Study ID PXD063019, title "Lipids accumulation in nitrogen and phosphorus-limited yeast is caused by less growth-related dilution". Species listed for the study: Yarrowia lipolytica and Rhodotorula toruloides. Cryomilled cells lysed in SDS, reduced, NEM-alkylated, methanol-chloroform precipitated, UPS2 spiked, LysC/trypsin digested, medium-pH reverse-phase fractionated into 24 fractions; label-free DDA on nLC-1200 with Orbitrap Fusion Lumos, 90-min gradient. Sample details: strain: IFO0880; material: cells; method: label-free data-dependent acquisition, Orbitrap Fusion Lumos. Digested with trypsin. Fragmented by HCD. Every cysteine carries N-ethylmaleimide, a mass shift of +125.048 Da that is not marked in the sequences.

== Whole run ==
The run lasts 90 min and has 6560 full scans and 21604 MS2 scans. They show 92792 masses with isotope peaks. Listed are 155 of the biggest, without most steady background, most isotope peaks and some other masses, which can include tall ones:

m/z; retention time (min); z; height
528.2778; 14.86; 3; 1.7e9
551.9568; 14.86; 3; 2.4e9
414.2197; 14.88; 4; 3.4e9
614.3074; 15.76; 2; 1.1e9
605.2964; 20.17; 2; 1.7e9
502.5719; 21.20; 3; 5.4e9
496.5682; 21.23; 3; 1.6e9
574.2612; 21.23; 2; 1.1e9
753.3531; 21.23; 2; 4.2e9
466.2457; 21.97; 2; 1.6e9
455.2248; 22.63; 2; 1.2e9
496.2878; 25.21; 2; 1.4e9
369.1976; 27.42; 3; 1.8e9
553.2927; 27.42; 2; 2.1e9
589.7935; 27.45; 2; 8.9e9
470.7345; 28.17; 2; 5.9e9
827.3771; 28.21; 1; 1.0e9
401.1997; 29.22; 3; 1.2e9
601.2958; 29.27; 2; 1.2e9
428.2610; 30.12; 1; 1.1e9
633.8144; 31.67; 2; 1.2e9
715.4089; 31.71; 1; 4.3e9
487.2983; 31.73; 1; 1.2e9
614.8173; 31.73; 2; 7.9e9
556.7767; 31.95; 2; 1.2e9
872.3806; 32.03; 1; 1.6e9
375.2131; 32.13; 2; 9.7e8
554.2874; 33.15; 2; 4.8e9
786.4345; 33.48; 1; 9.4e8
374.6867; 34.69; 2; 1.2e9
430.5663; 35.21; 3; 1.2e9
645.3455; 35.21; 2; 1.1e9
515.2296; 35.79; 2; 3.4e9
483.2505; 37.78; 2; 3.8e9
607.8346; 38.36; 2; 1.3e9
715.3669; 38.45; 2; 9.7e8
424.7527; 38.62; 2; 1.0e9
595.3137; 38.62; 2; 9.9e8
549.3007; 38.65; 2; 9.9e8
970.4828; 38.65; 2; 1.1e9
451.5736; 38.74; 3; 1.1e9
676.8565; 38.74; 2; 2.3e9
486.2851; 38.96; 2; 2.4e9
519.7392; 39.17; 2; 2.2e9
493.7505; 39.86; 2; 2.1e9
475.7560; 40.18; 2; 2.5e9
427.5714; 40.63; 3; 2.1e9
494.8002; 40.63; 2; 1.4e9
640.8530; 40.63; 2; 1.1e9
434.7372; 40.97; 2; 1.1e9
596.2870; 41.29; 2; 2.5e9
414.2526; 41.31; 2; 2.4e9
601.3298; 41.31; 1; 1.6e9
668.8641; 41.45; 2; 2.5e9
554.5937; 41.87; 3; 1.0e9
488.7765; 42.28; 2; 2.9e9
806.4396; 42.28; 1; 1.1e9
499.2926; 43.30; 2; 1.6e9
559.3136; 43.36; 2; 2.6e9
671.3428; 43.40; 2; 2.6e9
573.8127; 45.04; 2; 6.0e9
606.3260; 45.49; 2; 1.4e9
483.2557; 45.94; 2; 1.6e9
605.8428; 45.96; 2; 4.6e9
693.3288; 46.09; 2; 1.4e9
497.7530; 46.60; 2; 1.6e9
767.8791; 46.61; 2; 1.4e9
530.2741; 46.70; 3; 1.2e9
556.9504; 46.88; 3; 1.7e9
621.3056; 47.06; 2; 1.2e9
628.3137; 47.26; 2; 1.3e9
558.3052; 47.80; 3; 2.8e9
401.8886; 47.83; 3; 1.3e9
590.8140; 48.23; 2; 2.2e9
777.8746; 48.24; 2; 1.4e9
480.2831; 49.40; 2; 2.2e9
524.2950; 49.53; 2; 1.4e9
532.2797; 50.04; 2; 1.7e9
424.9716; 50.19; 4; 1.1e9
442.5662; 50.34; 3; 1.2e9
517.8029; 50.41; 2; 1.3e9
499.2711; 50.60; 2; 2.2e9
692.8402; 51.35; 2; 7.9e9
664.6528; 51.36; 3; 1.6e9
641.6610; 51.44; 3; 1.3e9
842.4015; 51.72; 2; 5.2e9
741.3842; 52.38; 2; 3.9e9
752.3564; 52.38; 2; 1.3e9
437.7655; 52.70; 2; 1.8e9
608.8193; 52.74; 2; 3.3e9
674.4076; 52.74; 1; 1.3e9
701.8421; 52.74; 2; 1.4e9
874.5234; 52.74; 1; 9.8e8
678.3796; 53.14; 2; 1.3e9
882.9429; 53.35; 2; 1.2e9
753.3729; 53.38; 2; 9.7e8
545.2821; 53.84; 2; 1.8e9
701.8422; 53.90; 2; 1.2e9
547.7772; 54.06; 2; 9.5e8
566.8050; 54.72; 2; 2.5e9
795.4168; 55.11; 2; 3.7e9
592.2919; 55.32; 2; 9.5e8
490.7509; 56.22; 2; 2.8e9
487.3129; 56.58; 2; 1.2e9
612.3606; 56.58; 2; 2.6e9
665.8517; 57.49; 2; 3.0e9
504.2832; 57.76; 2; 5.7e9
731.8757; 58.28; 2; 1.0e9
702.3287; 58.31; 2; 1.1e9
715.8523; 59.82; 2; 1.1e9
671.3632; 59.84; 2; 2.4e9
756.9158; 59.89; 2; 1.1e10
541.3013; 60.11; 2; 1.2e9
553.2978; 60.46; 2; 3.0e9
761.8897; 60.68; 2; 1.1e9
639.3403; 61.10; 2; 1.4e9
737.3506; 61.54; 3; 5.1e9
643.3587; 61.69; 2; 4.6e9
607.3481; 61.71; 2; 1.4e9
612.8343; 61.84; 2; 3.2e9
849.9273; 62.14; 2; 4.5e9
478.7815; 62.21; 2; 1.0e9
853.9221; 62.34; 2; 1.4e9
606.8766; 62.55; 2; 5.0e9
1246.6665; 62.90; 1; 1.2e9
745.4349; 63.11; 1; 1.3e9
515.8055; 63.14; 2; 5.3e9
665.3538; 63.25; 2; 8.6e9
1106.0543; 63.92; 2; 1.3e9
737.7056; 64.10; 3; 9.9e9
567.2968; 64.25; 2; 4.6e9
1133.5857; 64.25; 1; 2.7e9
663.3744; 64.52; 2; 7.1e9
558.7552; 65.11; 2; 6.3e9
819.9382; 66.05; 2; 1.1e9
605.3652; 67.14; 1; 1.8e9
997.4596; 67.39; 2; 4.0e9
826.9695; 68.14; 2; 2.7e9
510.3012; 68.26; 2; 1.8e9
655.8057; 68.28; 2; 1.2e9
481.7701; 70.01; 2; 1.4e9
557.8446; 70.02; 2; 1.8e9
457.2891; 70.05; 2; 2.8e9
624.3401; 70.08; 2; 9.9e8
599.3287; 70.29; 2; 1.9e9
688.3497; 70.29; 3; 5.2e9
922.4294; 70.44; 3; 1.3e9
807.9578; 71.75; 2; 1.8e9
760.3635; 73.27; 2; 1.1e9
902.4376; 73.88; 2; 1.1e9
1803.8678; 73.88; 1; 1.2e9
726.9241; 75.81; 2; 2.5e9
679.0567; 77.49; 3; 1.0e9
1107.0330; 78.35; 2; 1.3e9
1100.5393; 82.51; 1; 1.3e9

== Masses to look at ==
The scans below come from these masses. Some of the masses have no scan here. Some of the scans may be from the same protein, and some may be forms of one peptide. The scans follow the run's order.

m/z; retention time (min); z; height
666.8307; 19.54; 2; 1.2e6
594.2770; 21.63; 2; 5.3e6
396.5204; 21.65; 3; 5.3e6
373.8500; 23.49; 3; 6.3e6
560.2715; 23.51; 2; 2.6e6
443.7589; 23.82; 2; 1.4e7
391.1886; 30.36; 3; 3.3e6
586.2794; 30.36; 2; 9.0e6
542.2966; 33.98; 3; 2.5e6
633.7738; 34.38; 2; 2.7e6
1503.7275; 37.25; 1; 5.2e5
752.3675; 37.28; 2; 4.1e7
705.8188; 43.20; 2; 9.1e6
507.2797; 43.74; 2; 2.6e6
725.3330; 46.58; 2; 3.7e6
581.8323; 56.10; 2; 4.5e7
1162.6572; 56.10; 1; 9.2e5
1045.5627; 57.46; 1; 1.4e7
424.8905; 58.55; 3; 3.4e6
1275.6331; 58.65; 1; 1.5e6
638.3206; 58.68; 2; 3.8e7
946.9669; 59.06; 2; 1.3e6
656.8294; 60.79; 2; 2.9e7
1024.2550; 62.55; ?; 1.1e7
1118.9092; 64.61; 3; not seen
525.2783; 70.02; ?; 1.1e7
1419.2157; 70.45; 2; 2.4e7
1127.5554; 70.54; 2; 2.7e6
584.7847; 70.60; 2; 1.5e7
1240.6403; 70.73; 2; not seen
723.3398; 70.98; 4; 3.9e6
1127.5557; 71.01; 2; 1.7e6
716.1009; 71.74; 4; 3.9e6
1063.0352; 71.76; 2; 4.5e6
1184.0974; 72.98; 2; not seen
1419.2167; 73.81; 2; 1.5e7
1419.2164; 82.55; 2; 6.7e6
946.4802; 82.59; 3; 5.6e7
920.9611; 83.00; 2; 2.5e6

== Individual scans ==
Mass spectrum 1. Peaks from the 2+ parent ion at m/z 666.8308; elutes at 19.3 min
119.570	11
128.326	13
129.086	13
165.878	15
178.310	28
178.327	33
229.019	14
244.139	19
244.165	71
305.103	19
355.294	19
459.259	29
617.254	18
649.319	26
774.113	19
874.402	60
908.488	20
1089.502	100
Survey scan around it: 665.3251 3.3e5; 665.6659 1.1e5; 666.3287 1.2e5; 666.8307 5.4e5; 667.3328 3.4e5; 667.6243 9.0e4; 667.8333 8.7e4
Interpreted peaks: 244.14 = b2, 244.17 = y2, 459.26 = y4, 874.40 = b8, 1089.50 = b10
Peptide: SRPPSSFDSQPK
Probability: 65%
From: Uncharacterized protein (FGENESH: predicted gene_2.264, A0A0K3C6C7), if the peptide is right

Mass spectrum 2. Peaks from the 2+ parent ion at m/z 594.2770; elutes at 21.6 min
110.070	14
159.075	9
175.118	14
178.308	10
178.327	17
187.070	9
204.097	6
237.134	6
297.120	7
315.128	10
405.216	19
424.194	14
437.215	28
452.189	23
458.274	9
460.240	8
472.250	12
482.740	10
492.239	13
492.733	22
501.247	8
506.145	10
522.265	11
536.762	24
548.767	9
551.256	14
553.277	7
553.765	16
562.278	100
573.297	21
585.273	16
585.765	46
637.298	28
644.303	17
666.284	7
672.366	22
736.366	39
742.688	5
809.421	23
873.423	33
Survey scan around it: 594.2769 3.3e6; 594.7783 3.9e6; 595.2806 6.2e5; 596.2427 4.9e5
Interpreted peaks: 110.07 = imm H, 159.08 = a2, 175.12 = y1, 187.07 = b2, 237.13 = internal HV, 297.12 = b3-H2O, 315.13 = b3, 405.22 = y7-CH4SO(2+), 424.19 = a4, 437.22 = y7(2+), 452.19 = b4, 458.27 = y4-CH4SO, 492.24 = y8-H2O(2+), 492.73 = y8-NH3(2+), 501.25 = y8(2+), 522.27 = y4, 536.76 = y9(2+), 551.26 = b5, 562.28 = p-CH4SO(2+), 573.30 = y5-CH4SO, 585.27 = p-H2O(2+), 585.77 = p-NH3(2+), 637.30 = y5, 666.28 = b6, 672.37 = y6-CH4SO, 736.37 = y6, 809.42 = y7-CH4SO, 873.42 = y7
Peptide: N(deam)AQHVDM(ox)SIR
Probability: 99%
From: BY PROTMAP: gi|647397136|emb|CDR39931.1| RHTO0S04e12200g1_1 [Rhodosporidium toruloides] (FGENESH: predicted gene_8.481, A0A0K3CJT5)

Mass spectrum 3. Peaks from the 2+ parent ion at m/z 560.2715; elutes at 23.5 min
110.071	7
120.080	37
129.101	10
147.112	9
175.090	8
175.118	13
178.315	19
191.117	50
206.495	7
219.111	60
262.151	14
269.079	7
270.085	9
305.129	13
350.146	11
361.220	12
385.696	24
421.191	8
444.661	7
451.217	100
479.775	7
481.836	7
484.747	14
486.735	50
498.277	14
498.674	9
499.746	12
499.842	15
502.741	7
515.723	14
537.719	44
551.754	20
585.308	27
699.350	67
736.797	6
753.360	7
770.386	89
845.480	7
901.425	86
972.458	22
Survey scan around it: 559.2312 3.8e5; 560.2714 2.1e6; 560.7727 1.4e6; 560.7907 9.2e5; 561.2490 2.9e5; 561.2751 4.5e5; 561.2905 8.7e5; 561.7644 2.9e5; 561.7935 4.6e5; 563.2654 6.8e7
Interpreted peaks: 110.07 = imm H, 120.08 = imm F, 175.12 = y1, 191.12 = a2, 219.11 = b2, 262.15 = y2, 361.22 = y3, 385.70 = y7(2+), 421.19 = b4, 451.22 = y8(2+), 486.74 = y9(2+), 498.28 = y4, 551.75 = p-NH3(2+), 585.31 = y5, 699.35 = y6, 753.36 = y7-NH3, 770.39 = y7, 901.43 = y8, 972.46 = y9
Peptide: FAMANSHVSR
Probability: 99%
From: mannan endo-1,4-beta-mannosidase (FGENESH: predicted gene_7.227, A0A0K3CLA4)

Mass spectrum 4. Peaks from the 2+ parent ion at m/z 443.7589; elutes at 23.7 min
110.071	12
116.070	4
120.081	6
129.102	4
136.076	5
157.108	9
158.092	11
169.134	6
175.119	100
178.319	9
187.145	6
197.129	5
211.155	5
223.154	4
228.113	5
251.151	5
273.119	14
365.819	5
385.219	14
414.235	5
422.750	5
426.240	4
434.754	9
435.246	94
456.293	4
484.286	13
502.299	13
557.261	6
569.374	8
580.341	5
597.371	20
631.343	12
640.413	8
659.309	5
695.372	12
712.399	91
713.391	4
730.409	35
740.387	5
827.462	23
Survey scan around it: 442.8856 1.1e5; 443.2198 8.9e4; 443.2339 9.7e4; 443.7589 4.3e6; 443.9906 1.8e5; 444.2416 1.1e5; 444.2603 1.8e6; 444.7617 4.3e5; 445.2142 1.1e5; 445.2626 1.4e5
Interpreted peaks: 157.11 = y1-H2O, 158.09 = y1-NH3, 175.12 = y1, 273.12 = y2-NH3, 385.22 = b3, 434.75 = p-H2O(2+), 435.25 = p-NH3(2+), 456.29 = a4, 484.29 = b4, 502.30 = y4, 569.37 = a5, 580.34 = b5-NH3, 597.37 = b5, 631.34 = y5, 695.37 = b6-NH3, 712.40 = b6, 730.41 = y6
Peptide: RVEVLDR
Probability: 98%
From: Ubiquinone biosynthesis monooxygenase COQ6, mitochondrial (COQ6, A0A2T0A611)

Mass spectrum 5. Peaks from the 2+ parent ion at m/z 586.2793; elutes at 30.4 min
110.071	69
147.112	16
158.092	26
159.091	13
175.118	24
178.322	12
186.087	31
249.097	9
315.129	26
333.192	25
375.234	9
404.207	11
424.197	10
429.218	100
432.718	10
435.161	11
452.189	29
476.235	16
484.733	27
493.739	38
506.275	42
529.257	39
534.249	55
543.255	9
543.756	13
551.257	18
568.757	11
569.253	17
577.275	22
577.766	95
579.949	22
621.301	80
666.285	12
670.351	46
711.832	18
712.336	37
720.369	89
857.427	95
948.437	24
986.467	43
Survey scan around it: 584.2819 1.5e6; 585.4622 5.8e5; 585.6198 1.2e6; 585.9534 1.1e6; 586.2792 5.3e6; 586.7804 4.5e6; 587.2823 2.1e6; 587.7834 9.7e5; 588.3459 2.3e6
Against scan 2, this peptide measures about 16.00 Da lighter. The peaks in common include that scan's b3, b4, b5, b6 and y1. Moved by the same mass, divided by the ion's charge: scan 2's y4 to 506.28, y5 to 621.30, y6 to 720.37, y7 to 857.43, y7(2+) to 429.22.
Interpreted peaks: 110.07 = imm H, 158.09 = a2, 175.12 = y1, 186.09 = b2, 315.13 = b3, 375.23 = y3, 429.22 = y7(2+), 435.16 = b4-NH3, 452.19 = b4, 484.73 = y8-H2O(2+), 493.74 = y8(2+), 506.28 = y4, 529.26 = y9(2+), 551.26 = b5, 577.28 = p-H2O(2+), 577.77 = p-NH3(2+), 621.30 = y5, 666.29 = b6, 720.37 = y6, 857.43 = y7, 986.47 = y8
Peptide: NAQ(deam)HVDMSIR
Probability: 99%
From: BY PROTMAP: gi|647397136|emb|CDR39931.1| RHTO0S04e12200g1_1 [Rhodosporidium toruloides] (FGENESH: predicted gene_8.481, A0A0K3CJT5)

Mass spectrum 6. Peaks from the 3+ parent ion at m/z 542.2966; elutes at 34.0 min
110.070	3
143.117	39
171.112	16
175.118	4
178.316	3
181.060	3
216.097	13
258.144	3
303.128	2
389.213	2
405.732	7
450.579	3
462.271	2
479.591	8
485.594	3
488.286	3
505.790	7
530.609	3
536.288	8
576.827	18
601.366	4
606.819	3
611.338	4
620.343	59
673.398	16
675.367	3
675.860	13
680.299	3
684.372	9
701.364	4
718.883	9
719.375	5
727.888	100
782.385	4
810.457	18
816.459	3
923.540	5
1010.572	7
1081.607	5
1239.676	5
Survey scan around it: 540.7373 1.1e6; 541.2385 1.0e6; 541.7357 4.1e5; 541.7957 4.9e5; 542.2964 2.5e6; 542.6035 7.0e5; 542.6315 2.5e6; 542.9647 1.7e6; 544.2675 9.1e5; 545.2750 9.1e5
Interpreted peaks: 110.07 = imm H, 143.12 = a2, 171.11 = b2, 175.12 = y1, 216.10 = internal SQ, 258.14 = b3, 303.13 = internal SQS, 405.73 = y7(2+), 462.27 = y8(2+), 485.59 = y14(3+), 505.79 = y9(2+), 536.29 = p-H2O(3+), 576.83 = y11(2+), 611.34 = y12-H2O(2+), 620.34 = y12(2+), 673.40 = y6, 675.37 = y13-H2O(2+), 675.86 = y13-NH3(2+), 684.37 = y13(2+), 718.88 = y14-H2O(2+), 719.38 = y14-NH3(2+), 727.89 = y14(2+), 810.46 = y7, 923.54 = y8, 1010.57 = y9, 1081.61 = y10, 1239.68 = y12
Peptide: AVSQSAASIHGQTLVR
Probability: 99%
From: BY PROTMAP: gi|647397136|emb|CDR39931.1| RHTO0S04e12200g1_1 [Rhodosporidium toruloides] (FGENESH: predicted gene_8.481, A0A0K3CJT5)

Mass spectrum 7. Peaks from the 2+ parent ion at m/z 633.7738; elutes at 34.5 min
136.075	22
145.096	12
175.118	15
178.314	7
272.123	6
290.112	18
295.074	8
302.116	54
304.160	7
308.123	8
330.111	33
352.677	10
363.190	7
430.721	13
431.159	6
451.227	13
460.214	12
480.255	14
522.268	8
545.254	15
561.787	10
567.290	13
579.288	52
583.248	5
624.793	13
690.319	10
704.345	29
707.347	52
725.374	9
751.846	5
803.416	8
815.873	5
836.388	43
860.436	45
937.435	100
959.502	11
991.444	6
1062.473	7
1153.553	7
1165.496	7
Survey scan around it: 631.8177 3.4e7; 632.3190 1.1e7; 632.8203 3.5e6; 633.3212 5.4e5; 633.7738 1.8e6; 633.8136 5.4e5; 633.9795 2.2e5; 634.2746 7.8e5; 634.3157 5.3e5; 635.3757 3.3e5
Interpreted peaks: 175.12 = y1, 302.12 = a2, 304.16 = y2, 330.11 = b2, 431.16 = b3, 451.23 = y3, 460.21 = y8-H2O(2+), 522.27 = y4, 579.29 = y5, 583.25 = y9(2+), 690.32 = y6-NH3, 707.35 = y6, 836.39 = y7, 937.44 = y8, 1165.50 = y9
Peptide: TCTEQGAFER
Probability: 99%
From: Proteophosphoglycan 5 (AAT19DRAFT_13999, A0A2T0AAE3)

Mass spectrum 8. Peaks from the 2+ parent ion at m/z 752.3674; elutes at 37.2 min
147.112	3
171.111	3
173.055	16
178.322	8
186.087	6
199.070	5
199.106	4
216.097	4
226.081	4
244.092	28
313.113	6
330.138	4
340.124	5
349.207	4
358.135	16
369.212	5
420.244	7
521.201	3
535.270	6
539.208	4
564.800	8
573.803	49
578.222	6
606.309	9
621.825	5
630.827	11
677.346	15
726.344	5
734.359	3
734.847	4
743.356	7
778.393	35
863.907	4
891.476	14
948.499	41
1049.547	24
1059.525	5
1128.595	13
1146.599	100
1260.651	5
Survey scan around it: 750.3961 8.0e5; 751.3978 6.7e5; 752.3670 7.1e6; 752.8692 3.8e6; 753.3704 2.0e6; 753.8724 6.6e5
Interpreted peaks: 147.11 = y1, 171.11 = internal GL, 173.06 = b2, 186.09 = internal AN, 199.11 = internal PT, 216.10 = a3, 226.08 = b3-H2O, 244.09 = b3, 330.14 = a4, 340.12 = b4-H2O, 349.21 = y3, 358.14 = b4, 369.21 = internal PTGL, 420.24 = y4, 535.27 = y5, 539.21 = b6-NH3, 564.80 = y12-H2O(2+), 573.80 = y12(2+), 606.31 = y6, 621.83 = y13-H2O(2+), 630.83 = y13(2+), 677.35 = y7, 726.34 = b8, 743.36 = p-H2O(2+), 778.39 = y8, 891.48 = y9, 948.50 = y10, 1049.55 = y11, 1128.60 = y12-H2O, 1146.60 = y12, 1260.65 = y13
Peptide: DGANPTGLTAADATTK
Probability: 99%
From: B-related factor 1 (FGENESH: predicted gene_2.258, A0A0K3C8N2)

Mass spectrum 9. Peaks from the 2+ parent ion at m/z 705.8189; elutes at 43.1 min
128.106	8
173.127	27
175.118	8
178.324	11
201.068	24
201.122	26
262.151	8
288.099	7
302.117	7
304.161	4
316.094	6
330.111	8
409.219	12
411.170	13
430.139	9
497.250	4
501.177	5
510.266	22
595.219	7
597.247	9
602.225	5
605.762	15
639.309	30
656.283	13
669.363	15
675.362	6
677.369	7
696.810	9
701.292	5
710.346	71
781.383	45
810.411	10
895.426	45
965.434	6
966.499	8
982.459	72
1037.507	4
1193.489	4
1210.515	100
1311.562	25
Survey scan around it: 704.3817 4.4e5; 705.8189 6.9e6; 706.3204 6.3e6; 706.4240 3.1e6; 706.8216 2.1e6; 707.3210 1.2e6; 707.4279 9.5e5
Interpreted peaks: 173.13 = a2, 175.12 = y1, 201.12 = b2, 262.15 = y2, 288.10 = internal CS-CO, 302.12 = internal TC-CO, 316.09 = internal CS, 330.11 = internal TC, 409.22 = y3, 411.17 = b3-H2O, 430.14 = internal CSN, 501.18 = internal CSNA, 510.27 = y4, 597.25 = y10-NH3(2+), 605.76 = y10(2+), 639.31 = y5, 656.28 = y11(2+), 696.81 = p-H2O(2+), 701.29 = b6, 710.35 = y6, 781.38 = y7, 895.43 = y8, 965.43 = y9-NH3, 982.46 = y9, 1193.49 = y10-NH3, 1210.52 = y10, 1311.56 = y11
Peptide: VTCSNAAETFSR
Probability: 99%
From: MARVEL domain-containing protein (FGENESH: predicted gene_7.428, A0A0K3CHR8)

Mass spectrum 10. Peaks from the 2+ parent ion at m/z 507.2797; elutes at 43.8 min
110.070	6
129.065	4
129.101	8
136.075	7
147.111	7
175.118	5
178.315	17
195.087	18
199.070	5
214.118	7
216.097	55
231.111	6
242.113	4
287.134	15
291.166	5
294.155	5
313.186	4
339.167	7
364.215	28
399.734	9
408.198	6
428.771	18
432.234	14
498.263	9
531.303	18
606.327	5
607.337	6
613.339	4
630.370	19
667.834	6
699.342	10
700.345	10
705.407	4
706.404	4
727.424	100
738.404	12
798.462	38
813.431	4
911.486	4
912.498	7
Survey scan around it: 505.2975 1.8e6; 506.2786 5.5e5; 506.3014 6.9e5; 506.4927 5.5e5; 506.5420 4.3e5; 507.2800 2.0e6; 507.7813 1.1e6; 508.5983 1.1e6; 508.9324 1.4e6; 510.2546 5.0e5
Interpreted peaks: 175.12 = y1, 199.07 = b2-NH3, 216.10 = b2, 287.13 = b3, 364.22 = y6(2+), 399.73 = y7(2+), 432.23 = y3, 531.30 = y4, 613.34 = y5-NH3, 630.37 = y5, 727.42 = y6, 798.46 = y7, 912.50 = y8
Peptide: TNAPVVWAR
Probability: 99%
From: Ubiquinone biosynthesis monooxygenase COQ6, mitochondrial (COQ6, A0A2T0A611)

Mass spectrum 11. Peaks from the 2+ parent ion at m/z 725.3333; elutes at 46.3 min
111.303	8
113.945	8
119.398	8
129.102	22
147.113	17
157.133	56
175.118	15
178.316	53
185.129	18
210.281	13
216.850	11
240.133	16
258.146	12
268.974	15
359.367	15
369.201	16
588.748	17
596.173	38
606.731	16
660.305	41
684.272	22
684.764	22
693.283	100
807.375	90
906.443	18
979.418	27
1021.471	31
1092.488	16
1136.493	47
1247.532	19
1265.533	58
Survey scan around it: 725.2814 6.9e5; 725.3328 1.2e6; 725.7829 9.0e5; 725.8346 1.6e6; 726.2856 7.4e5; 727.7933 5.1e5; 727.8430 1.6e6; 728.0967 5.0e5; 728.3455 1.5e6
Interpreted peaks: 157.13 = a2, 175.12 = y1, 185.13 = b2, 660.31 = y5, 807.38 = y6, 906.44 = y7, 1021.47 = y8, 1136.49 = y9, 1247.53 = y10-H2O, 1265.53 = y10
Peptide: AIEDDVFNQNER
Probability: 99%
From: Proteophosphoglycan 5 (AAT19DRAFT_13999, A0A2T0AAE3)

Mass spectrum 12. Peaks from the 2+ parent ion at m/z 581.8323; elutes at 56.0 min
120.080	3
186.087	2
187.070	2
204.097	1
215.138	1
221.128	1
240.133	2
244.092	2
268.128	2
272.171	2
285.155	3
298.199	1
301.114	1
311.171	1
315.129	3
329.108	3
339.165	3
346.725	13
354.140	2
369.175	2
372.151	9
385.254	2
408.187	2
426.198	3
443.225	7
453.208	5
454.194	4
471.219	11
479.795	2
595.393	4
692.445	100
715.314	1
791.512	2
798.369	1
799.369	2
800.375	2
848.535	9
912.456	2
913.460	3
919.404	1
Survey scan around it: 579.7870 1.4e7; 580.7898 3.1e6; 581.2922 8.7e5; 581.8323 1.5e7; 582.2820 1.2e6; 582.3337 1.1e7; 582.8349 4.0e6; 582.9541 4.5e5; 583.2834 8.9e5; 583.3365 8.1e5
Interpreted peaks: 186.09 = internal QG, 187.07 = b2, 244.09 = internal DQ, 272.17 = y2, 285.16 = internal QGV, 298.20 = y5(2+), 301.11 = internal DQG, 315.13 = b3, 346.73 = y6(2+), 354.14 = b4-H2O, 372.15 = b4, 385.25 = y3, 443.23 = a5, 453.21 = b5-H2O, 454.19 = b5-NH3, 471.22 = b5, 595.39 = y5, 692.45 = y6, 791.51 = y7, 848.54 = y8
Peptide: ADQGVPPILPR
Probability: 99%
From: Uncharacterized protein (FGENESH: predicted gene_2.264, A0A0K3C6C7)

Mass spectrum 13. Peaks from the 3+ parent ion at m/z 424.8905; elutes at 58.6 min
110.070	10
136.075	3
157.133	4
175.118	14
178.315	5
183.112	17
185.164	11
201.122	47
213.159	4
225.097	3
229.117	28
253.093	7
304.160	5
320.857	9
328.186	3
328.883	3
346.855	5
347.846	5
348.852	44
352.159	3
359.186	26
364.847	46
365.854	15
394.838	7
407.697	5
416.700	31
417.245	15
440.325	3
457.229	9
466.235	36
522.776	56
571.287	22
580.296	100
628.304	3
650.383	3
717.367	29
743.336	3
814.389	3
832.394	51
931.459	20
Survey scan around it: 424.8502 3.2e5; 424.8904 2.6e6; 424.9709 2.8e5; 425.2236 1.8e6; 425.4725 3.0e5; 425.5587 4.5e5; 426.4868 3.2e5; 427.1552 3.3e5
Interpreted peaks: 110.07 = imm H, 136.08 = imm Y, 175.12 = y1, 185.16 = internal LV-CO, 201.12 = a2, 213.16 = internal LV, 225.10 = internal DH-CO, 229.12 = b2, 253.09 = internal DH, 304.16 = y2, 328.19 = internal DLV, 348.85 = y8(3+), 352.16 = internal VDH, 359.19 = y5(2+), 407.70 = y6-H2O(2+), 416.70 = y6(2+), 417.25 = y3, 457.23 = y7-H2O(2+), 466.24 = y7(2+), 522.78 = y8(2+), 571.29 = y9-H2O(2+), 717.37 = y5, 814.39 = y6-H2O, 832.39 = y6, 931.46 = y7
Peptide: LDLVDHYLER
Probability: 99%
From: Proteophosphoglycan 5 (AAT19DRAFT_13999, A0A2T0AAE3)

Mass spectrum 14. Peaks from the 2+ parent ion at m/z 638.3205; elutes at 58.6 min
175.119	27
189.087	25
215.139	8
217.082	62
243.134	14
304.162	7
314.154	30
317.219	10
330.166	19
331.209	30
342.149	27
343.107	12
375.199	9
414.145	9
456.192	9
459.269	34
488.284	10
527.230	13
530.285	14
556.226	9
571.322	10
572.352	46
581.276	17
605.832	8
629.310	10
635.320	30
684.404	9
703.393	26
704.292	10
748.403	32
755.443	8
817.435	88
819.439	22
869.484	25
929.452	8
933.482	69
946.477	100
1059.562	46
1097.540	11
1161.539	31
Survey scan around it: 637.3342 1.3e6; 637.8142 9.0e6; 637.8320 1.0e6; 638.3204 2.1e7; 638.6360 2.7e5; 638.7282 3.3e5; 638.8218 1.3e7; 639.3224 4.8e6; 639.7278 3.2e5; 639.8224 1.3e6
Interpreted peaks: 175.12 = y1, 189.09 = a2, 215.14 = internal Q(deam)I-CO, 217.08 = b2, 243.13 = internal Q(deam)I, 330.17 = b3, 331.21 = y3, 459.27 = y4, 530.29 = y9(2+), 556.23 = b5-NH3, 572.35 = y5, 703.39 = y6, 704.29 = b6, 817.44 = y7, 929.45 = y8-NH3, 946.48 = y8, 1059.56 = y9
Peptide: SQ(deam)IENMIQGVR
Probability: 95%
From: BY PROTMAP: gi|647397136|emb|CDR39931.1| RHTO0S04e12200g1_1 [Rhodosporidium toruloides] (FGENESH: predicted gene_8.481, A0A0K3CJT5)

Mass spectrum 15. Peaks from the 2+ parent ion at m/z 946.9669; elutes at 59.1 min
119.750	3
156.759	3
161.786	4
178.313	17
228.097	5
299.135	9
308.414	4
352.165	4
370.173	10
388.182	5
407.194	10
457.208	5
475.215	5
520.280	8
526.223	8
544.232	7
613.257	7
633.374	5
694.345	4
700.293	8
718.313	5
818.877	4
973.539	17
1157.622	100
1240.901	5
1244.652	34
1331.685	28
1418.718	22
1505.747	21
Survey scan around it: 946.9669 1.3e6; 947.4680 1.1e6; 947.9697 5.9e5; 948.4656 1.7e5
Interpreted peaks: 299.14 = b4-H2O, 370.17 = b5-H2O, 388.18 = b5, 407.19 = y3, 457.21 = b6-H2O, 475.22 = b6, 520.28 = y4, 544.23 = b7-H2O, 973.54 = y9, 1157.62 = y11, 1244.65 = y12, 1331.69 = y13, 1418.72 = y14, 1505.75 = y15
Peptide: AASSASSSSPSPAATLLMEK
Probability: 90%
From: DASH complex subunit DAD2 (FGENESH: predicted gene_7.156, A0A0K3CHA0)

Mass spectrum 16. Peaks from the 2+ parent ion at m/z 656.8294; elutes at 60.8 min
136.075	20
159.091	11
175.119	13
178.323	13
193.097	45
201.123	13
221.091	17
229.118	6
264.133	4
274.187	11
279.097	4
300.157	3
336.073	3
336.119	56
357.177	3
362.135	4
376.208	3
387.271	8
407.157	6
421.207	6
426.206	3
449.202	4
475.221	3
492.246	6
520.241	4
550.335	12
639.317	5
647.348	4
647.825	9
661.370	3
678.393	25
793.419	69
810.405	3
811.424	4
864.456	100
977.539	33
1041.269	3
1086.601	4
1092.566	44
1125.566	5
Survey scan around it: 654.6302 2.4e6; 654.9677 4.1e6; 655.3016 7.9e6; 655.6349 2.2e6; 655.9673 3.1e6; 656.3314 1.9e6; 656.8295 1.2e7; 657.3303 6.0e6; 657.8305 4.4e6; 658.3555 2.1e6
Interpreted peaks: 136.08 = imm Y, 175.12 = y1, 193.10 = a2, 201.12 = internal DL-CO, 221.09 = b2, 229.12 = internal DL, 274.19 = y2, 279.10 = internal YD, 300.16 = internal DLA, 336.12 = b3, 387.27 = y3, 407.16 = internal DQY, 421.21 = a4, 449.20 = b4, 492.25 = a5, 520.24 = b5, 550.34 = y4, 647.83 = p-H2O(2+), 661.37 = y5-NH3, 678.39 = y5, 793.42 = y6, 864.46 = y7, 977.54 = y8, 1092.57 = y9
Peptide: GYDLADQYLVR
Probability: 99%
From: Proteophosphoglycan 5 (AAT19DRAFT_13999, A0A2T0AAE3)

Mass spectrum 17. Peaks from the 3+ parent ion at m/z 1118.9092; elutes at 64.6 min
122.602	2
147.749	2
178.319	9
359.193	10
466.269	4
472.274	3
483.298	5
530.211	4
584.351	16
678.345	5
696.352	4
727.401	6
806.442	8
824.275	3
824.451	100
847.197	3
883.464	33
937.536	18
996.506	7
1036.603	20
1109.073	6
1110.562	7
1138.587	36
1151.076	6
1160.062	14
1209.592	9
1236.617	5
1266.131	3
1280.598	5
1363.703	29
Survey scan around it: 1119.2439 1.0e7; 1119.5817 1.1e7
Interpreted peaks: 359.19 = y3, 466.27 = internal PPGTL, 472.27 = y4, 483.30 = b5, 530.21 = internal PTESD, 584.35 = b6, 727.40 = y7, 806.44 = y8-H2O, 824.45 = y8, 883.46 = b9, 937.54 = y9, 1036.60 = y10, 1109.07 = y21(2+), 1138.59 = b12, 1160.06 = b23(2+), 1209.59 = b24(2+), 1266.13 = b25(2+), 1363.70 = b14
Peptide: RAALATPSDPSAPQPTESDVNNVVLPPGTLPDK
Probability: 90%
From: DASH complex subunit DAD2 (FGENESH: predicted gene_7.156, A0A0K3CHA0)

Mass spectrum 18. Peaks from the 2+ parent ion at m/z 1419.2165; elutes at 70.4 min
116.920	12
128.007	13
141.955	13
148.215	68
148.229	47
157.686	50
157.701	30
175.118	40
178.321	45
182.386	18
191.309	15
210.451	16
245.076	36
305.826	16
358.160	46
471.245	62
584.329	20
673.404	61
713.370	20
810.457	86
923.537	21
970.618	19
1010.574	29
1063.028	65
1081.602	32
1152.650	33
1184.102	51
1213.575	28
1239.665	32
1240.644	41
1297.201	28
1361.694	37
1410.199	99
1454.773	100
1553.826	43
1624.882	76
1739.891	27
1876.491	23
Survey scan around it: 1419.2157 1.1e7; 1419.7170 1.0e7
Relative to scan 6, this peptide measures about 1212.55 Da heavier. Recurring here: scan 6's y1, y6, y7, y8, y9, y10 and y12.
Interpreted peaks: 175.12 = y1, 245.08 = b2, 358.16 = b3, 471.25 = b4, 584.33 = b5, 673.40 = y6, 713.37 = b6, 810.46 = y7, 923.54 = y8, 1010.57 = y9, 1063.03 = y21(2+), 1081.60 = y10, 1152.65 = y11, 1184.10 = y23(2+), 1213.58 = b11, 1239.67 = y12, 1240.64 = y24(2+), 1297.20 = y25(2+), 1361.69 = y26(2+), 1410.20 = p-H2O(2+), 1454.77 = y14, 1553.83 = y15, 1624.88 = y16, 1739.89 = y17
Peptide: DEIILEGNDVDAVSQSAASIHGQTLVR
Probability: 99%
From: BY PROTMAP: gi|647397136|emb|CDR39931.1| RHTO0S04e12200g1_1 [Rhodosporidium toruloides] (FGENESH: predicted gene_8.481, A0A0K3CJT5)

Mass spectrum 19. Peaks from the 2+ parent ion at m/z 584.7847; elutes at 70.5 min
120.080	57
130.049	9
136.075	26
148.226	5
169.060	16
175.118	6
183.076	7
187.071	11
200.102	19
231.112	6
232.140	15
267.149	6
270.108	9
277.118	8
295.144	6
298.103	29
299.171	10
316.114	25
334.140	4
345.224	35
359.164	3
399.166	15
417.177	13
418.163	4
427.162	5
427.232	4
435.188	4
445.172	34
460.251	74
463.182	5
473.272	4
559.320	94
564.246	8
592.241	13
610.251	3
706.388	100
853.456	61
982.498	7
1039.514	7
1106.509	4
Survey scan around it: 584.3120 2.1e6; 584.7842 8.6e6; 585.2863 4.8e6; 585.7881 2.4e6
Interpreted peaks: 120.08 = imm F, 169.06 = b2-H2O, 175.12 = y1, 187.07 = b2, 232.14 = y2, 267.15 = internal FF-CO, 277.12 = internal EF, 295.14 = internal FF, 298.10 = b3-H2O, 316.11 = b3, 334.14 = internal GEF, 345.22 = y3, 427.23 = y7(2+), 435.19 = a4, 445.17 = b4-H2O, 460.25 = y4, 463.18 = b4, 559.32 = y5, 592.24 = b5-H2O, 610.25 = b5, 706.39 = y6, 853.46 = y7, 982.50 = y8, 1039.51 = y9
Peptide: EGEFFVDLGR
Probability: 99%
From: mannan endo-1,4-beta-mannosidase (FGENESH: predicted gene_7.227, A0A0K3CLA4)

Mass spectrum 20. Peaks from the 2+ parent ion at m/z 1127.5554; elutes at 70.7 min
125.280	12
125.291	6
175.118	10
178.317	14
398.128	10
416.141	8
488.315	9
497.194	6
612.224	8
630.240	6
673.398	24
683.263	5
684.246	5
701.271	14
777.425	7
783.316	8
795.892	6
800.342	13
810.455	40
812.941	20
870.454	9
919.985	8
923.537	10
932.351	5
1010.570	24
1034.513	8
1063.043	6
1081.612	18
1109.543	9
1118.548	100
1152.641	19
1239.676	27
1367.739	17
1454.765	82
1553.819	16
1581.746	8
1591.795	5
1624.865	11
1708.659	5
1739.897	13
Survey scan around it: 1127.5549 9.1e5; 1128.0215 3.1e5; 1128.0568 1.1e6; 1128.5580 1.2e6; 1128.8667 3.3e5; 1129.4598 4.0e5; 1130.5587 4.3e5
Against scan 18, this peptide measures about 583.32 Da lighter. Shared peaks include that scan's y10, y11, y12, y14, y15, y16, y17 and y21(2+). Moved by the same mass: that scan's b11 to 630.24 (b6 here).
Interpreted peaks: 175.12 = y1, 398.13 = b4-H2O, 416.14 = b4, 488.32 = y4, 497.19 = b5-H2O, 612.22 = b6-H2O, 630.24 = b6, 673.40 = y6, 683.26 = b7-H2O, 684.25 = b7-NH3, 701.27 = b7, 777.43 = y15(2+), 783.32 = b8-NH3, 800.34 = b8, 810.46 = y7, 812.94 = y16(2+), 870.45 = y17(2+), 919.99 = y18(2+), 923.54 = y8, 1010.57 = y9, 1034.51 = y20(2+), 1063.04 = y21(2+), 1081.61 = y10, 1118.55 = p-H2O(2+), 1152.64 = y11, 1239.68 = y12, 1367.74 = y13, 1454.77 = y14, 1553.82 = y15, 1624.87 = y16, 1739.90 = y17
Peptide: EGNDVDAVSQSAASIHGQTLVR
Probability: 99%
From: BY PROTMAP: gi|647397136|emb|CDR39931.1| RHTO0S04e12200g1_1 [Rhodosporidium toruloides] (FGENESH: predicted gene_8.481, A0A0K3CJT5)

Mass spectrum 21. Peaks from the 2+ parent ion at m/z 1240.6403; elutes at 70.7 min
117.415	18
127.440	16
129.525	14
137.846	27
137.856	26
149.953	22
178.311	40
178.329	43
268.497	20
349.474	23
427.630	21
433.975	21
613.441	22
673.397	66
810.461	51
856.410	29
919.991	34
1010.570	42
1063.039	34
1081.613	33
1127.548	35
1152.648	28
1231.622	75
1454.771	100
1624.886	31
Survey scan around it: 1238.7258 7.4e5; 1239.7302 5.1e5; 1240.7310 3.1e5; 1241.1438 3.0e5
Against scan 20, this peptide measures about 226.17 Da heavier. The peaks in common include that scan's y7, y9, y10, y11, y14, y16, y18(2+) and y21(2+). Shifted by that mass: that scan's b6 to 856.41 (b8 here).
Interpreted peaks: 673.40 = y6, 810.46 = y7, 856.41 = b8, 919.99 = y18(2+), 1010.57 = y9, 1063.04 = y21(2+), 1081.61 = y10, 1127.55 = y22(2+), 1152.65 = y11, 1231.62 = p-H2O(2+), 1454.77 = y14, 1624.89 = y16
Peptide: ILEGNDVDAVSQSAASIHGQTLVR
Probability: 90%
From: BY PROTMAP: gi|647397136|emb|CDR39931.1| RHTO0S04e12200g1_1 [Rhodosporidium toruloides] (FGENESH: predicted gene_8.481, A0A0K3CJT5)

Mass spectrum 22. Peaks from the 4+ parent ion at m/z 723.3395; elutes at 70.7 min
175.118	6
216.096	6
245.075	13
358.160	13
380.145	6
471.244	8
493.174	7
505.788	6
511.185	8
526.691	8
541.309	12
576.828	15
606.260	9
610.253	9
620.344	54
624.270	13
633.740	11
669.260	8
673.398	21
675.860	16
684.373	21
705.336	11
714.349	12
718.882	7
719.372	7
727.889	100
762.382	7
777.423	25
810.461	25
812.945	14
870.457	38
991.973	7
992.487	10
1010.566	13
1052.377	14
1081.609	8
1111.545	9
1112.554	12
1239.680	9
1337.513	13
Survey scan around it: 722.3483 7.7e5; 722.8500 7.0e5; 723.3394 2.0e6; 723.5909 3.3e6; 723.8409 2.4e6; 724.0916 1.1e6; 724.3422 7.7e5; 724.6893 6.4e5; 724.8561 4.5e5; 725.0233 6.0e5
Relative to scan 18, the neutral mass is about 52.91 Da heavier. The peaks in common include scan 18's b3, b4, y1, y6, y7, y9, y10 and y12.
Interpreted peaks: 175.12 = y1, 216.10 = internal SQ, 245.08 = b2, 358.16 = b3, 471.24 = b4, 505.79 = y9(2+), 541.31 = y10(2+), 576.83 = y11(2+), 620.34 = y12(2+), 673.40 = y6, 675.86 = y13-NH3(2+), 684.37 = y13(2+), 718.88 = y14-H2O(2+), 719.37 = y14-NH3(2+), 727.89 = y14(2+), 777.42 = y15(2+), 810.46 = y7, 812.95 = y16(2+), 870.46 = y17(2+), 1010.57 = y9, 1052.38 = b9, 1081.61 = y10, 1239.68 = y12, 1337.51 = b12
Peptide: DEIILEGNDVDAVSQSAASIHGQTLVR, carrying an iron(III) ion in place of three protons (+52.911 Da) at an undetermined site
Probability: 90%
From: BY PROTMAP: gi|647397136|emb|CDR39931.1| RHTO0S04e12200g1_1 [Rhodosporidium toruloides] (FGENESH: predicted gene_8.481, A0A0K3CJT5)

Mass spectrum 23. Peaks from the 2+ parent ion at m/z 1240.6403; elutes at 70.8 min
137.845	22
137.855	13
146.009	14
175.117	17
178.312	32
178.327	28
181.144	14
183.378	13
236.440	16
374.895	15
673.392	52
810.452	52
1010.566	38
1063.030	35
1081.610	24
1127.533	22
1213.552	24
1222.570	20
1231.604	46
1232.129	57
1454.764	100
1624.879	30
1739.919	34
Same precursor as scan 21 and at about the same time. Recurring here: that scan's y6, y7, y9, y10, y14, y16, y21(2+) and y22(2+).
Interpreted peaks: 175.12 = y1, 673.39 = y6, 810.45 = y7, 1010.57 = y9, 1063.03 = y21(2+), 1081.61 = y10, 1127.53 = y22(2+), 1232.13 = p-NH3(2+), 1454.76 = y14, 1624.88 = y16, 1739.92 = y17
Peptide: ILEGNDVDAVSQSAASIHGQTLVR
Probability: 90%
From: BY PROTMAP: gi|647397136|emb|CDR39931.1| RHTO0S04e12200g1_1 [Rhodosporidium toruloides] (FGENESH: predicted gene_8.481, A0A0K3CJT5)

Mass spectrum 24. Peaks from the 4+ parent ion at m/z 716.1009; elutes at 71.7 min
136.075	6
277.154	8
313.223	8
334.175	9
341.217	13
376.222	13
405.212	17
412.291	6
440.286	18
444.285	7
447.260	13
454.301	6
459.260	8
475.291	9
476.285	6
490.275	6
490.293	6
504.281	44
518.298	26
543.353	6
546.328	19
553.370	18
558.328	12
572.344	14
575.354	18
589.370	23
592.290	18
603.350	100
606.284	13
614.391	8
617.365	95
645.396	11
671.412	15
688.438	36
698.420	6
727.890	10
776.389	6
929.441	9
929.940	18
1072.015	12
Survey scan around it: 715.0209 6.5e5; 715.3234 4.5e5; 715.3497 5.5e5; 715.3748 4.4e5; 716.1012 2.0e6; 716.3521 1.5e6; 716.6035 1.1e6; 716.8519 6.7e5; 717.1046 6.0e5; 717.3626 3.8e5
Interpreted peaks: nothing assigned
Peptide: none found

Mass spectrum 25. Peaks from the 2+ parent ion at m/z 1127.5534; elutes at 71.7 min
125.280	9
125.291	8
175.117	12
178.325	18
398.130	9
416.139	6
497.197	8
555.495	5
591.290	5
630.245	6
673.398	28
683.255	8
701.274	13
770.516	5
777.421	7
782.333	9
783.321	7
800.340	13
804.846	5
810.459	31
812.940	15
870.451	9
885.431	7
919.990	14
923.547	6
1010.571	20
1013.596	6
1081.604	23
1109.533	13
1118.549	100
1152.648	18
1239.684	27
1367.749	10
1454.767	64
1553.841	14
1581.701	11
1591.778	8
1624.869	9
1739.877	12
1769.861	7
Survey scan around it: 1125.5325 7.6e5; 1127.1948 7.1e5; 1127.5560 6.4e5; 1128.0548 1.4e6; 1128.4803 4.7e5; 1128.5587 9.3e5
Same precursor as scan 20. Shared peaks include that scan's y14, y15, y15(2+), y16, y16(2+), y17, y17(2+) and y18(2+).
Interpreted peaks: 175.12 = y1, 398.13 = b4-H2O, 416.14 = b4, 497.20 = b5-H2O, 630.25 = b6, 673.40 = y6, 683.26 = b7-H2O, 701.27 = b7, 777.42 = y15(2+), 782.33 = b8-H2O, 783.32 = b8-NH3, 800.34 = b8, 810.46 = y7, 812.94 = y16(2+), 870.45 = y17(2+), 919.99 = y18(2+), 923.55 = y8, 1010.57 = y9, 1081.60 = y10, 1118.55 = p-H2O(2+), 1152.65 = y11, 1239.68 = y12, 1367.75 = y13, 1454.77 = y14, 1553.84 = y15, 1581.70 = b16, 1624.87 = y16, 1739.88 = y17
Peptide: EGNDVDAVSQSAASIHGQTLVR
Probability: 99%
From: BY PROTMAP: gi|647397136|emb|CDR39931.1| RHTO0S04e12200g1_1 [Rhodosporidium toruloides] (FGENESH: predicted gene_8.481, A0A0K3CJT5)

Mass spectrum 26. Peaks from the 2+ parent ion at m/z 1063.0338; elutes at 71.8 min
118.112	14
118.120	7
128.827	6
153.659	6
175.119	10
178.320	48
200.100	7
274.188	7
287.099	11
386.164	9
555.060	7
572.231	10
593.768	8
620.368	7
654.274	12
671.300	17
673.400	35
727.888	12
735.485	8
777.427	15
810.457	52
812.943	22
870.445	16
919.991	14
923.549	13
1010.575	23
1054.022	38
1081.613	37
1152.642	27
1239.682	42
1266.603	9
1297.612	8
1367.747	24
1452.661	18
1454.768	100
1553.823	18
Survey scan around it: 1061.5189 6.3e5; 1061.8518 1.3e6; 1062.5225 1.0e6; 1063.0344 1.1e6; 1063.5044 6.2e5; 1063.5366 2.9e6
Against scan 25, the neutral mass is about 129.04 Da lighter. Recurring here: scan 25's y12, y13, y14, y15, y15(2+), y16(2+), y17(2+) and y18(2+). Shifted by that mass: that scan's b4 to 287.10 (b3 here), b7 to 572.23 (b6 here), b8 to 671.30 (b7 here), b16 to 1452.66 (b15 here).
Interpreted peaks: 175.12 = y1, 274.19 = y2, 287.10 = b3, 386.16 = b4, 572.23 = b6, 654.27 = b7-NH3, 671.30 = b7, 673.40 = y6, 727.89 = y14(2+), 777.43 = y15(2+), 810.46 = y7, 812.94 = y16(2+), 870.45 = y17(2+), 919.99 = y18(2+), 923.55 = y8, 1010.58 = y9, 1054.02 = p-H2O(2+), 1081.61 = y10, 1152.64 = y11, 1239.68 = y12, 1297.61 = b14-H2O, 1367.75 = y13, 1452.66 = b15, 1454.77 = y14, 1553.82 = y15
Peptide: GNDVDAVSQSAASIHGQTLVR
Probability: 99%
From: BY PROTMAP: gi|647397136|emb|CDR39931.1| RHTO0S04e12200g1_1 [Rhodosporidium toruloides] (FGENESH: predicted gene_8.481, A0A0K3CJT5)

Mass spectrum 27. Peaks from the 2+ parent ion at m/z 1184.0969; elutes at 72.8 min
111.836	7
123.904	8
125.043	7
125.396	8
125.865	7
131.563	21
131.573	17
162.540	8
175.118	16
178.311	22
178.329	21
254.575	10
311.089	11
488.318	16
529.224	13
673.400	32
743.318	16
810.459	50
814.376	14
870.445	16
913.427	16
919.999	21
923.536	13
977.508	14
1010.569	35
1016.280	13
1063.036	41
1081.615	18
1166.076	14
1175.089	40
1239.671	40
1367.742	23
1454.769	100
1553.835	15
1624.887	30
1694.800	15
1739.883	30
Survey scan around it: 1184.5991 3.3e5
Against scan 20, this peptide measures about 113.08 Da heavier. The peaks in common include scan 20's y13, y14, y15, y16, y17, y17(2+), y18(2+) and y21(2+). Moved by the same mass: scan 20's b4 to 529.22 (b5 here), b6 to 743.32 (b7 here), b8 to 913.43 (b9 here).
Interpreted peaks: 175.12 = y1, 488.32 = y4, 529.22 = b5, 673.40 = y6, 743.32 = b7, 810.46 = y7, 870.45 = y17(2+), 913.43 = b9, 920.00 = y18(2+), 923.54 = y8, 977.51 = y19(2+), 1010.57 = y9, 1063.04 = y21(2+), 1081.62 = y10, 1175.09 = p-H2O(2+), 1239.67 = y12, 1367.74 = y13, 1454.77 = y14, 1553.84 = y15, 1624.89 = y16, 1694.80 = b17, 1739.88 = y17
Peptide: LEGNDVDAVSQSAASIHGQTLVR
Probability: 99%
From: BY PROTMAP: gi|647397136|emb|CDR39931.1| RHTO0S04e12200g1_1 [Rhodosporidium toruloides] (FGENESH: predicted gene_8.481, A0A0K3CJT5)

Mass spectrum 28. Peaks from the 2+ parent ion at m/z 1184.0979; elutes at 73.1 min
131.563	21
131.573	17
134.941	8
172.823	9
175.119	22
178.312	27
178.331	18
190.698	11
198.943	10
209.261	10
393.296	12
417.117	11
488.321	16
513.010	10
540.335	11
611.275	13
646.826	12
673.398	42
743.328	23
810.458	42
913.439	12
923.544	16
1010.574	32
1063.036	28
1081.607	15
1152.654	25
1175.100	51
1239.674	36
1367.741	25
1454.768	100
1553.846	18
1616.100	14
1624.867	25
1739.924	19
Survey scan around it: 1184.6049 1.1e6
Same precursor as scan 27 and at about the same time. Recurring here: that scan's y9, y10, y12, y13, y14, y15, y16 and y21(2+).
Interpreted peaks: 175.12 = y1, 488.32 = y4, 611.28 = b6-NH3, 673.40 = y6, 743.33 = b7, 810.46 = y7, 913.44 = b9, 923.54 = y8, 1010.57 = y9, 1063.04 = y21(2+), 1081.61 = y10, 1152.65 = y11, 1175.10 = p-H2O(2+), 1239.67 = y12, 1367.74 = y13, 1454.77 = y14, 1553.85 = y15, 1624.87 = y16, 1739.92 = y17
Peptide: LEGNDVDAVSQSAASIHGQTLVR
Probability: 99%
From: BY PROTMAP: gi|647397136|emb|CDR39931.1| RHTO0S04e12200g1_1 [Rhodosporidium toruloides] (FGENESH: predicted gene_8.481, A0A0K3CJT5)

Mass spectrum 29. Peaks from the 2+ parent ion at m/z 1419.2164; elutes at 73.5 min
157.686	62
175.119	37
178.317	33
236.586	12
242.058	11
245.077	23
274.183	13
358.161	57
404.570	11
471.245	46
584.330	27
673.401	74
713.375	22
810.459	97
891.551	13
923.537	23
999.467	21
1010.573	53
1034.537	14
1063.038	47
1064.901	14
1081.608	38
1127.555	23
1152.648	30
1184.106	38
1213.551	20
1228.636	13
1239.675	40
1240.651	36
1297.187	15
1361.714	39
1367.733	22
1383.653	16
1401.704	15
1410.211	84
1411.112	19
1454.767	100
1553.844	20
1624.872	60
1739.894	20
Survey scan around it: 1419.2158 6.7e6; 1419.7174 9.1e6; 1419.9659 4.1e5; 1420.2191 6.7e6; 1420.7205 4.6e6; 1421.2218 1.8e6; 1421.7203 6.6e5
Same precursor as scan 18, but 3 min later. Shared peaks include scan 18's y15, y16, y17, y21(2+), y23(2+), y24(2+), y25(2+) and y26(2+).
Interpreted peaks: 175.12 = y1, 245.08 = b2, 274.18 = y2, 358.16 = b3, 471.25 = b4, 584.33 = b5, 673.40 = y6, 713.38 = b6, 810.46 = y7, 923.54 = y8, 999.47 = b9, 1010.57 = y9, 1034.54 = y20(2+), 1063.04 = y21(2+), 1081.61 = y10, 1127.56 = y22(2+), 1152.65 = y11, 1184.11 = y23(2+), 1213.55 = b11, 1239.68 = y12, 1240.65 = y24(2+), 1297.19 = y25(2+), 1361.71 = y26(2+), 1367.73 = y13, 1383.65 = b13, 1410.21 = p-H2O(2+), 1454.77 = y14, 1553.84 = y15, 1624.87 = y16, 1739.89 = y17
Peptide: DEIILEGNDVDAVSQSAASIHGQTLVR
Probability: 99%
From: BY PROTMAP: gi|647397136|emb|CDR39931.1| RHTO0S04e12200g1_1 [Rhodosporidium toruloides] (FGENESH: predicted gene_8.481, A0A0K3CJT5)

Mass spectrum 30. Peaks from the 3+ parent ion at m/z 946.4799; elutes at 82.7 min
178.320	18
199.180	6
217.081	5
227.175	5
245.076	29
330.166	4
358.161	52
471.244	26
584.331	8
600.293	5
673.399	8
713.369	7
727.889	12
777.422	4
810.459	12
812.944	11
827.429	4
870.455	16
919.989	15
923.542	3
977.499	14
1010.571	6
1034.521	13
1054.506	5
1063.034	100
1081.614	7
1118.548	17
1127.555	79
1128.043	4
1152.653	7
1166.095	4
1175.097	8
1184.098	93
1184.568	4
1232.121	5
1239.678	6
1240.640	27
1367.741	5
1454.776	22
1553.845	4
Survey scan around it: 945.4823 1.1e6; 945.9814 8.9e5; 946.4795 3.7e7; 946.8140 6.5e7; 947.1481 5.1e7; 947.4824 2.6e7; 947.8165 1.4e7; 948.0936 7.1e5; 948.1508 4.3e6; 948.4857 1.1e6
Same neutral mass as scan 29, in a different charge state, but 9 min later. The peaks in common include scan 29's y13, y14, y15, y20(2+), y21(2+), y22(2+), y23(2+) and y24(2+).
Interpreted peaks: 199.18 = internal II-CO, 217.08 = a2, 227.18 = internal II, 245.08 = b2, 330.17 = a3, 358.16 = b3, 471.24 = b4, 584.33 = b5, 673.40 = y6, 713.37 = b6, 727.89 = y14(2+), 777.42 = y15(2+), 810.46 = y7, 812.94 = y16(2+), 827.43 = y24(3+), 870.46 = y17(2+), 919.99 = y18(2+), 923.54 = y8, 977.50 = y19(2+), 1010.57 = y9, 1034.52 = y20(2+), 1063.03 = y21(2+), 1081.61 = y10, 1118.55 = y22-H2O(2+), 1127.56 = y22(2+), 1152.65 = y11, 1175.10 = y23-H2O(2+), 1184.10 = y23(2+), 1232.12 = y24-NH3(2+), 1239.68 = y12, 1240.64 = y24(2+), 1367.74 = y13, 1454.78 = y14, 1553.85 = y15
Peptide: DEIILEGNDVDAVSQSAASIHGQTLVR
Probability: 99%
From: BY PROTMAP: gi|647397136|emb|CDR39931.1| RHTO0S04e12200g1_1 [Rhodosporidium toruloides] (FGENESH: predicted gene_8.481, A0A0K3CJT5)

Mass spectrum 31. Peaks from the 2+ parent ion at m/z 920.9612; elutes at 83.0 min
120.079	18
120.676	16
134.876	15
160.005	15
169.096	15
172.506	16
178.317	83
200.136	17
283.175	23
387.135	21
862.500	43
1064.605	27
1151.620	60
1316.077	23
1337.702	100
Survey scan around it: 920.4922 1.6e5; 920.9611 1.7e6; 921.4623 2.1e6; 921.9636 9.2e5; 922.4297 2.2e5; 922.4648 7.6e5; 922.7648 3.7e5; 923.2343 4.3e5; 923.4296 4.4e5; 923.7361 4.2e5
Interpreted peaks: 169.10 = internal PA, 387.14 = b4-H2O, 862.50 = y8, 1064.61 = y10, 1151.62 = y11, 1337.70 = y12
Peptide: DASMVWSTTPAYASLIK
Probability: 90%
From: Ubiquinone biosynthesis monooxygenase COQ6, mitochondrial (COQ6, A0A2T0A611)

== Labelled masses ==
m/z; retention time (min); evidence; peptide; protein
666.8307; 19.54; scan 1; SRPPSSFDSQPK (uncertain); Uncharacterized protein (A0A0K3C6C7), if the peptide is right
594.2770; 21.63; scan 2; N(deam)AQHVDM(ox)SIR; BY PROTMAP: gi|647397136|emb|CDR39931.1| RHTO0S04e12200g1_1 [Rhodosporidium toruloides] (A0A0K3CJT5)
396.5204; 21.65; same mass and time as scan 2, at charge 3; N(deam)AQHVDM(ox)SIR; BY PROTMAP: gi|647397136|emb|CDR39931.1| RHTO0S04e12200g1_1 [Rhodosporidium toruloides] (A0A0K3CJT5)
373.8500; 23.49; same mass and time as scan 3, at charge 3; FAMANSHVSR; mannan endo-1,4-beta-mannosidase (A0A0K3CLA4)
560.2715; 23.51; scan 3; FAMANSHVSR; mannan endo-1,4-beta-mannosidase (A0A0K3CLA4)
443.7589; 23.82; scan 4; RVEVLDR; COQ6
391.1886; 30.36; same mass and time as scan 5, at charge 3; NAQ(deam)HVDMSIR; BY PROTMAP: gi|647397136|emb|CDR39931.1| RHTO0S04e12200g1_1 [Rhodosporidium toruloides] (A0A0K3CJT5)
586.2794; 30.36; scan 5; NAQ(deam)HVDMSIR; BY PROTMAP: gi|647397136|emb|CDR39931.1| RHTO0S04e12200g1_1 [Rhodosporidium toruloides] (A0A0K3CJT5)
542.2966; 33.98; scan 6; AVSQSAASIHGQTLVR; BY PROTMAP: gi|647397136|emb|CDR39931.1| RHTO0S04e12200g1_1 [Rhodosporidium toruloides] (A0A0K3CJT5)
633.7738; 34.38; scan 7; TCTEQGAFER; Proteophosphoglycan 5 (A0A2T0AAE3)
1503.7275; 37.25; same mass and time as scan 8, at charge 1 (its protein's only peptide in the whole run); DGANPTGLTAADATTK; B-related factor 1 (A0A0K3C8N2) (rests on one peptide)
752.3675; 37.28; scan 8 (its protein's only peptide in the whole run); DGANPTGLTAADATTK; B-related factor 1 (A0A0K3C8N2) (rests on one peptide)
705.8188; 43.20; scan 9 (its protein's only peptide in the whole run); VTCSNAAETFSR; MARVEL domain-containing protein (A0A0K3CHR8) (rests on one peptide)
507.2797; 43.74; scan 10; TNAPVVWAR; COQ6
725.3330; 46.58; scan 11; AIEDDVFNQNER; Proteophosphoglycan 5 (A0A2T0AAE3)
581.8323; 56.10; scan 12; ADQGVPPILPR; Uncharacterized protein (A0A0K3C6C7)
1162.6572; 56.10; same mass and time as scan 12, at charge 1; ADQGVPPILPR; Uncharacterized protein (A0A0K3C6C7)
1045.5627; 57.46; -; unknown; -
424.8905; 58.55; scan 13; LDLVDHYLER; Proteophosphoglycan 5 (A0A2T0AAE3)
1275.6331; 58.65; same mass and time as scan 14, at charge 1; SQ(deam)IENMIQGVR; BY PROTMAP: gi|647397136|emb|CDR39931.1| RHTO0S04e12200g1_1 [Rhodosporidium toruloides] (A0A0K3CJT5)
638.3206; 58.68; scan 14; SQ(deam)IENMIQGVR; BY PROTMAP: gi|647397136|emb|CDR39931.1| RHTO0S04e12200g1_1 [Rhodosporidium toruloides] (A0A0K3CJT5)
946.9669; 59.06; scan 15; AASSASSSSPSPAATLLMEK; DASH complex subunit DAD2 (A0A0K3CHA0)
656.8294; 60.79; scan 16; GYDLADQYLVR; Proteophosphoglycan 5 (A0A2T0AAE3)
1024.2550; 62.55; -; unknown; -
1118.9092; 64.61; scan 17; RAALATPSDPSAPQPTESDVNNVVLPPGTLPDK; DASH complex subunit DAD2 (A0A0K3CHA0)
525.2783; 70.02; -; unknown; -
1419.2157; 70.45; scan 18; DEIILEGNDVDAVSQSAASIHGQTLVR; BY PROTMAP: gi|647397136|emb|CDR39931.1| RHTO0S04e12200g1_1 [Rhodosporidium toruloides] (A0A0K3CJT5)
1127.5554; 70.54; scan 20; EGNDVDAVSQSAASIHGQTLVR; BY PROTMAP: gi|647397136|emb|CDR39931.1| RHTO0S04e12200g1_1 [Rhodosporidium toruloides] (A0A0K3CJT5)
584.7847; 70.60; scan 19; EGEFFVDLGR; mannan endo-1,4-beta-mannosidase (A0A0K3CLA4)
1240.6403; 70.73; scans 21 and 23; ILEGNDVDAVSQSAASIHGQTLVR; BY PROTMAP: gi|647397136|emb|CDR39931.1| RHTO0S04e12200g1_1 [Rhodosporidium toruloides] (A0A0K3CJT5)
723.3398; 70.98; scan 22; DEIILEGNDVDAVSQSAASIHGQTLVR + an iron(III) ion in place of three protons (+52.911 Da) (site open); BY PROTMAP: gi|647397136|emb|CDR39931.1| RHTO0S04e12200g1_1 [Rhodosporidium toruloides] (A0A0K3CJT5)
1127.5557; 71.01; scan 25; EGNDVDAVSQSAASIHGQTLVR; BY PROTMAP: gi|647397136|emb|CDR39931.1| RHTO0S04e12200g1_1 [Rhodosporidium toruloides] (A0A0K3CJT5)
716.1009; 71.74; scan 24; unknown; -
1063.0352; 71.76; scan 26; GNDVDAVSQSAASIHGQTLVR; BY PROTMAP: gi|647397136|emb|CDR39931.1| RHTO0S04e12200g1_1 [Rhodosporidium toruloides] (A0A0K3CJT5)
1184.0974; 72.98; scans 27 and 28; LEGNDVDAVSQSAASIHGQTLVR; BY PROTMAP: gi|647397136|emb|CDR39931.1| RHTO0S04e12200g1_1 [Rhodosporidium toruloides] (A0A0K3CJT5)
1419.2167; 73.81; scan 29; DEIILEGNDVDAVSQSAASIHGQTLVR; BY PROTMAP: gi|647397136|emb|CDR39931.1| RHTO0S04e12200g1_1 [Rhodosporidium toruloides] (A0A0K3CJT5)
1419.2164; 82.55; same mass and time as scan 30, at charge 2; DEIILEGNDVDAVSQSAASIHGQTLVR; BY PROTMAP: gi|647397136|emb|CDR39931.1| RHTO0S04e12200g1_1 [Rhodosporidium toruloides] (A0A0K3CJT5)
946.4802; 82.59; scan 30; DEIILEGNDVDAVSQSAASIHGQTLVR; BY PROTMAP: gi|647397136|emb|CDR39931.1| RHTO0S04e12200g1_1 [Rhodosporidium toruloides] (A0A0K3CJT5)
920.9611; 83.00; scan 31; DASMVWSTTPAYASLIK; COQ6

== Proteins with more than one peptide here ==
- Scans 2, 5, 6, 14, 18, 20, 21, 22, 23, 25, 26, 27, 28, 29 and 30: 8 peptides of BY PROTMAP: gi|647397136|emb|CDR39931.1| RHTO0S04e12200g1_1 [Rhodosporidium toruloides] (FGENESH: predicted gene_8.481, A0A0K3CJT5). These scans cover residues 37-46, 81-91 and 148-174 of its 200 residues.
- Scans 3 and 19: 2 peptides of mannan endo-1,4-beta-mannosidase (FGENESH: predicted gene_7.227, A0A0K3CLA4). These scans cover residues 36-45 and 492-501 of its 534 residues.
- Scans 4, 10 and 31: 3 peptides of Ubiquinone biosynthesis monooxygenase COQ6, mitochondrial (COQ6, A0A2T0A611). These scans cover residues 215-221, 327-343 and 543-551 of its 630 residues.
- Scans 7, 11, 13 and 16: 4 peptides of Proteophosphoglycan 5 (AAT19DRAFT_13999, A0A2T0AAE3). These scans cover residues 305-316, 1159-1169, 1230-1239 and 1293-1302 of its 1388 residues.
- Scans 15 and 17: 2 peptides of DASH complex subunit DAD2 (FGENESH: predicted gene_7.156, A0A0K3CHA0). These scans cover residues 16-35 and 98-130 of its 162 residues.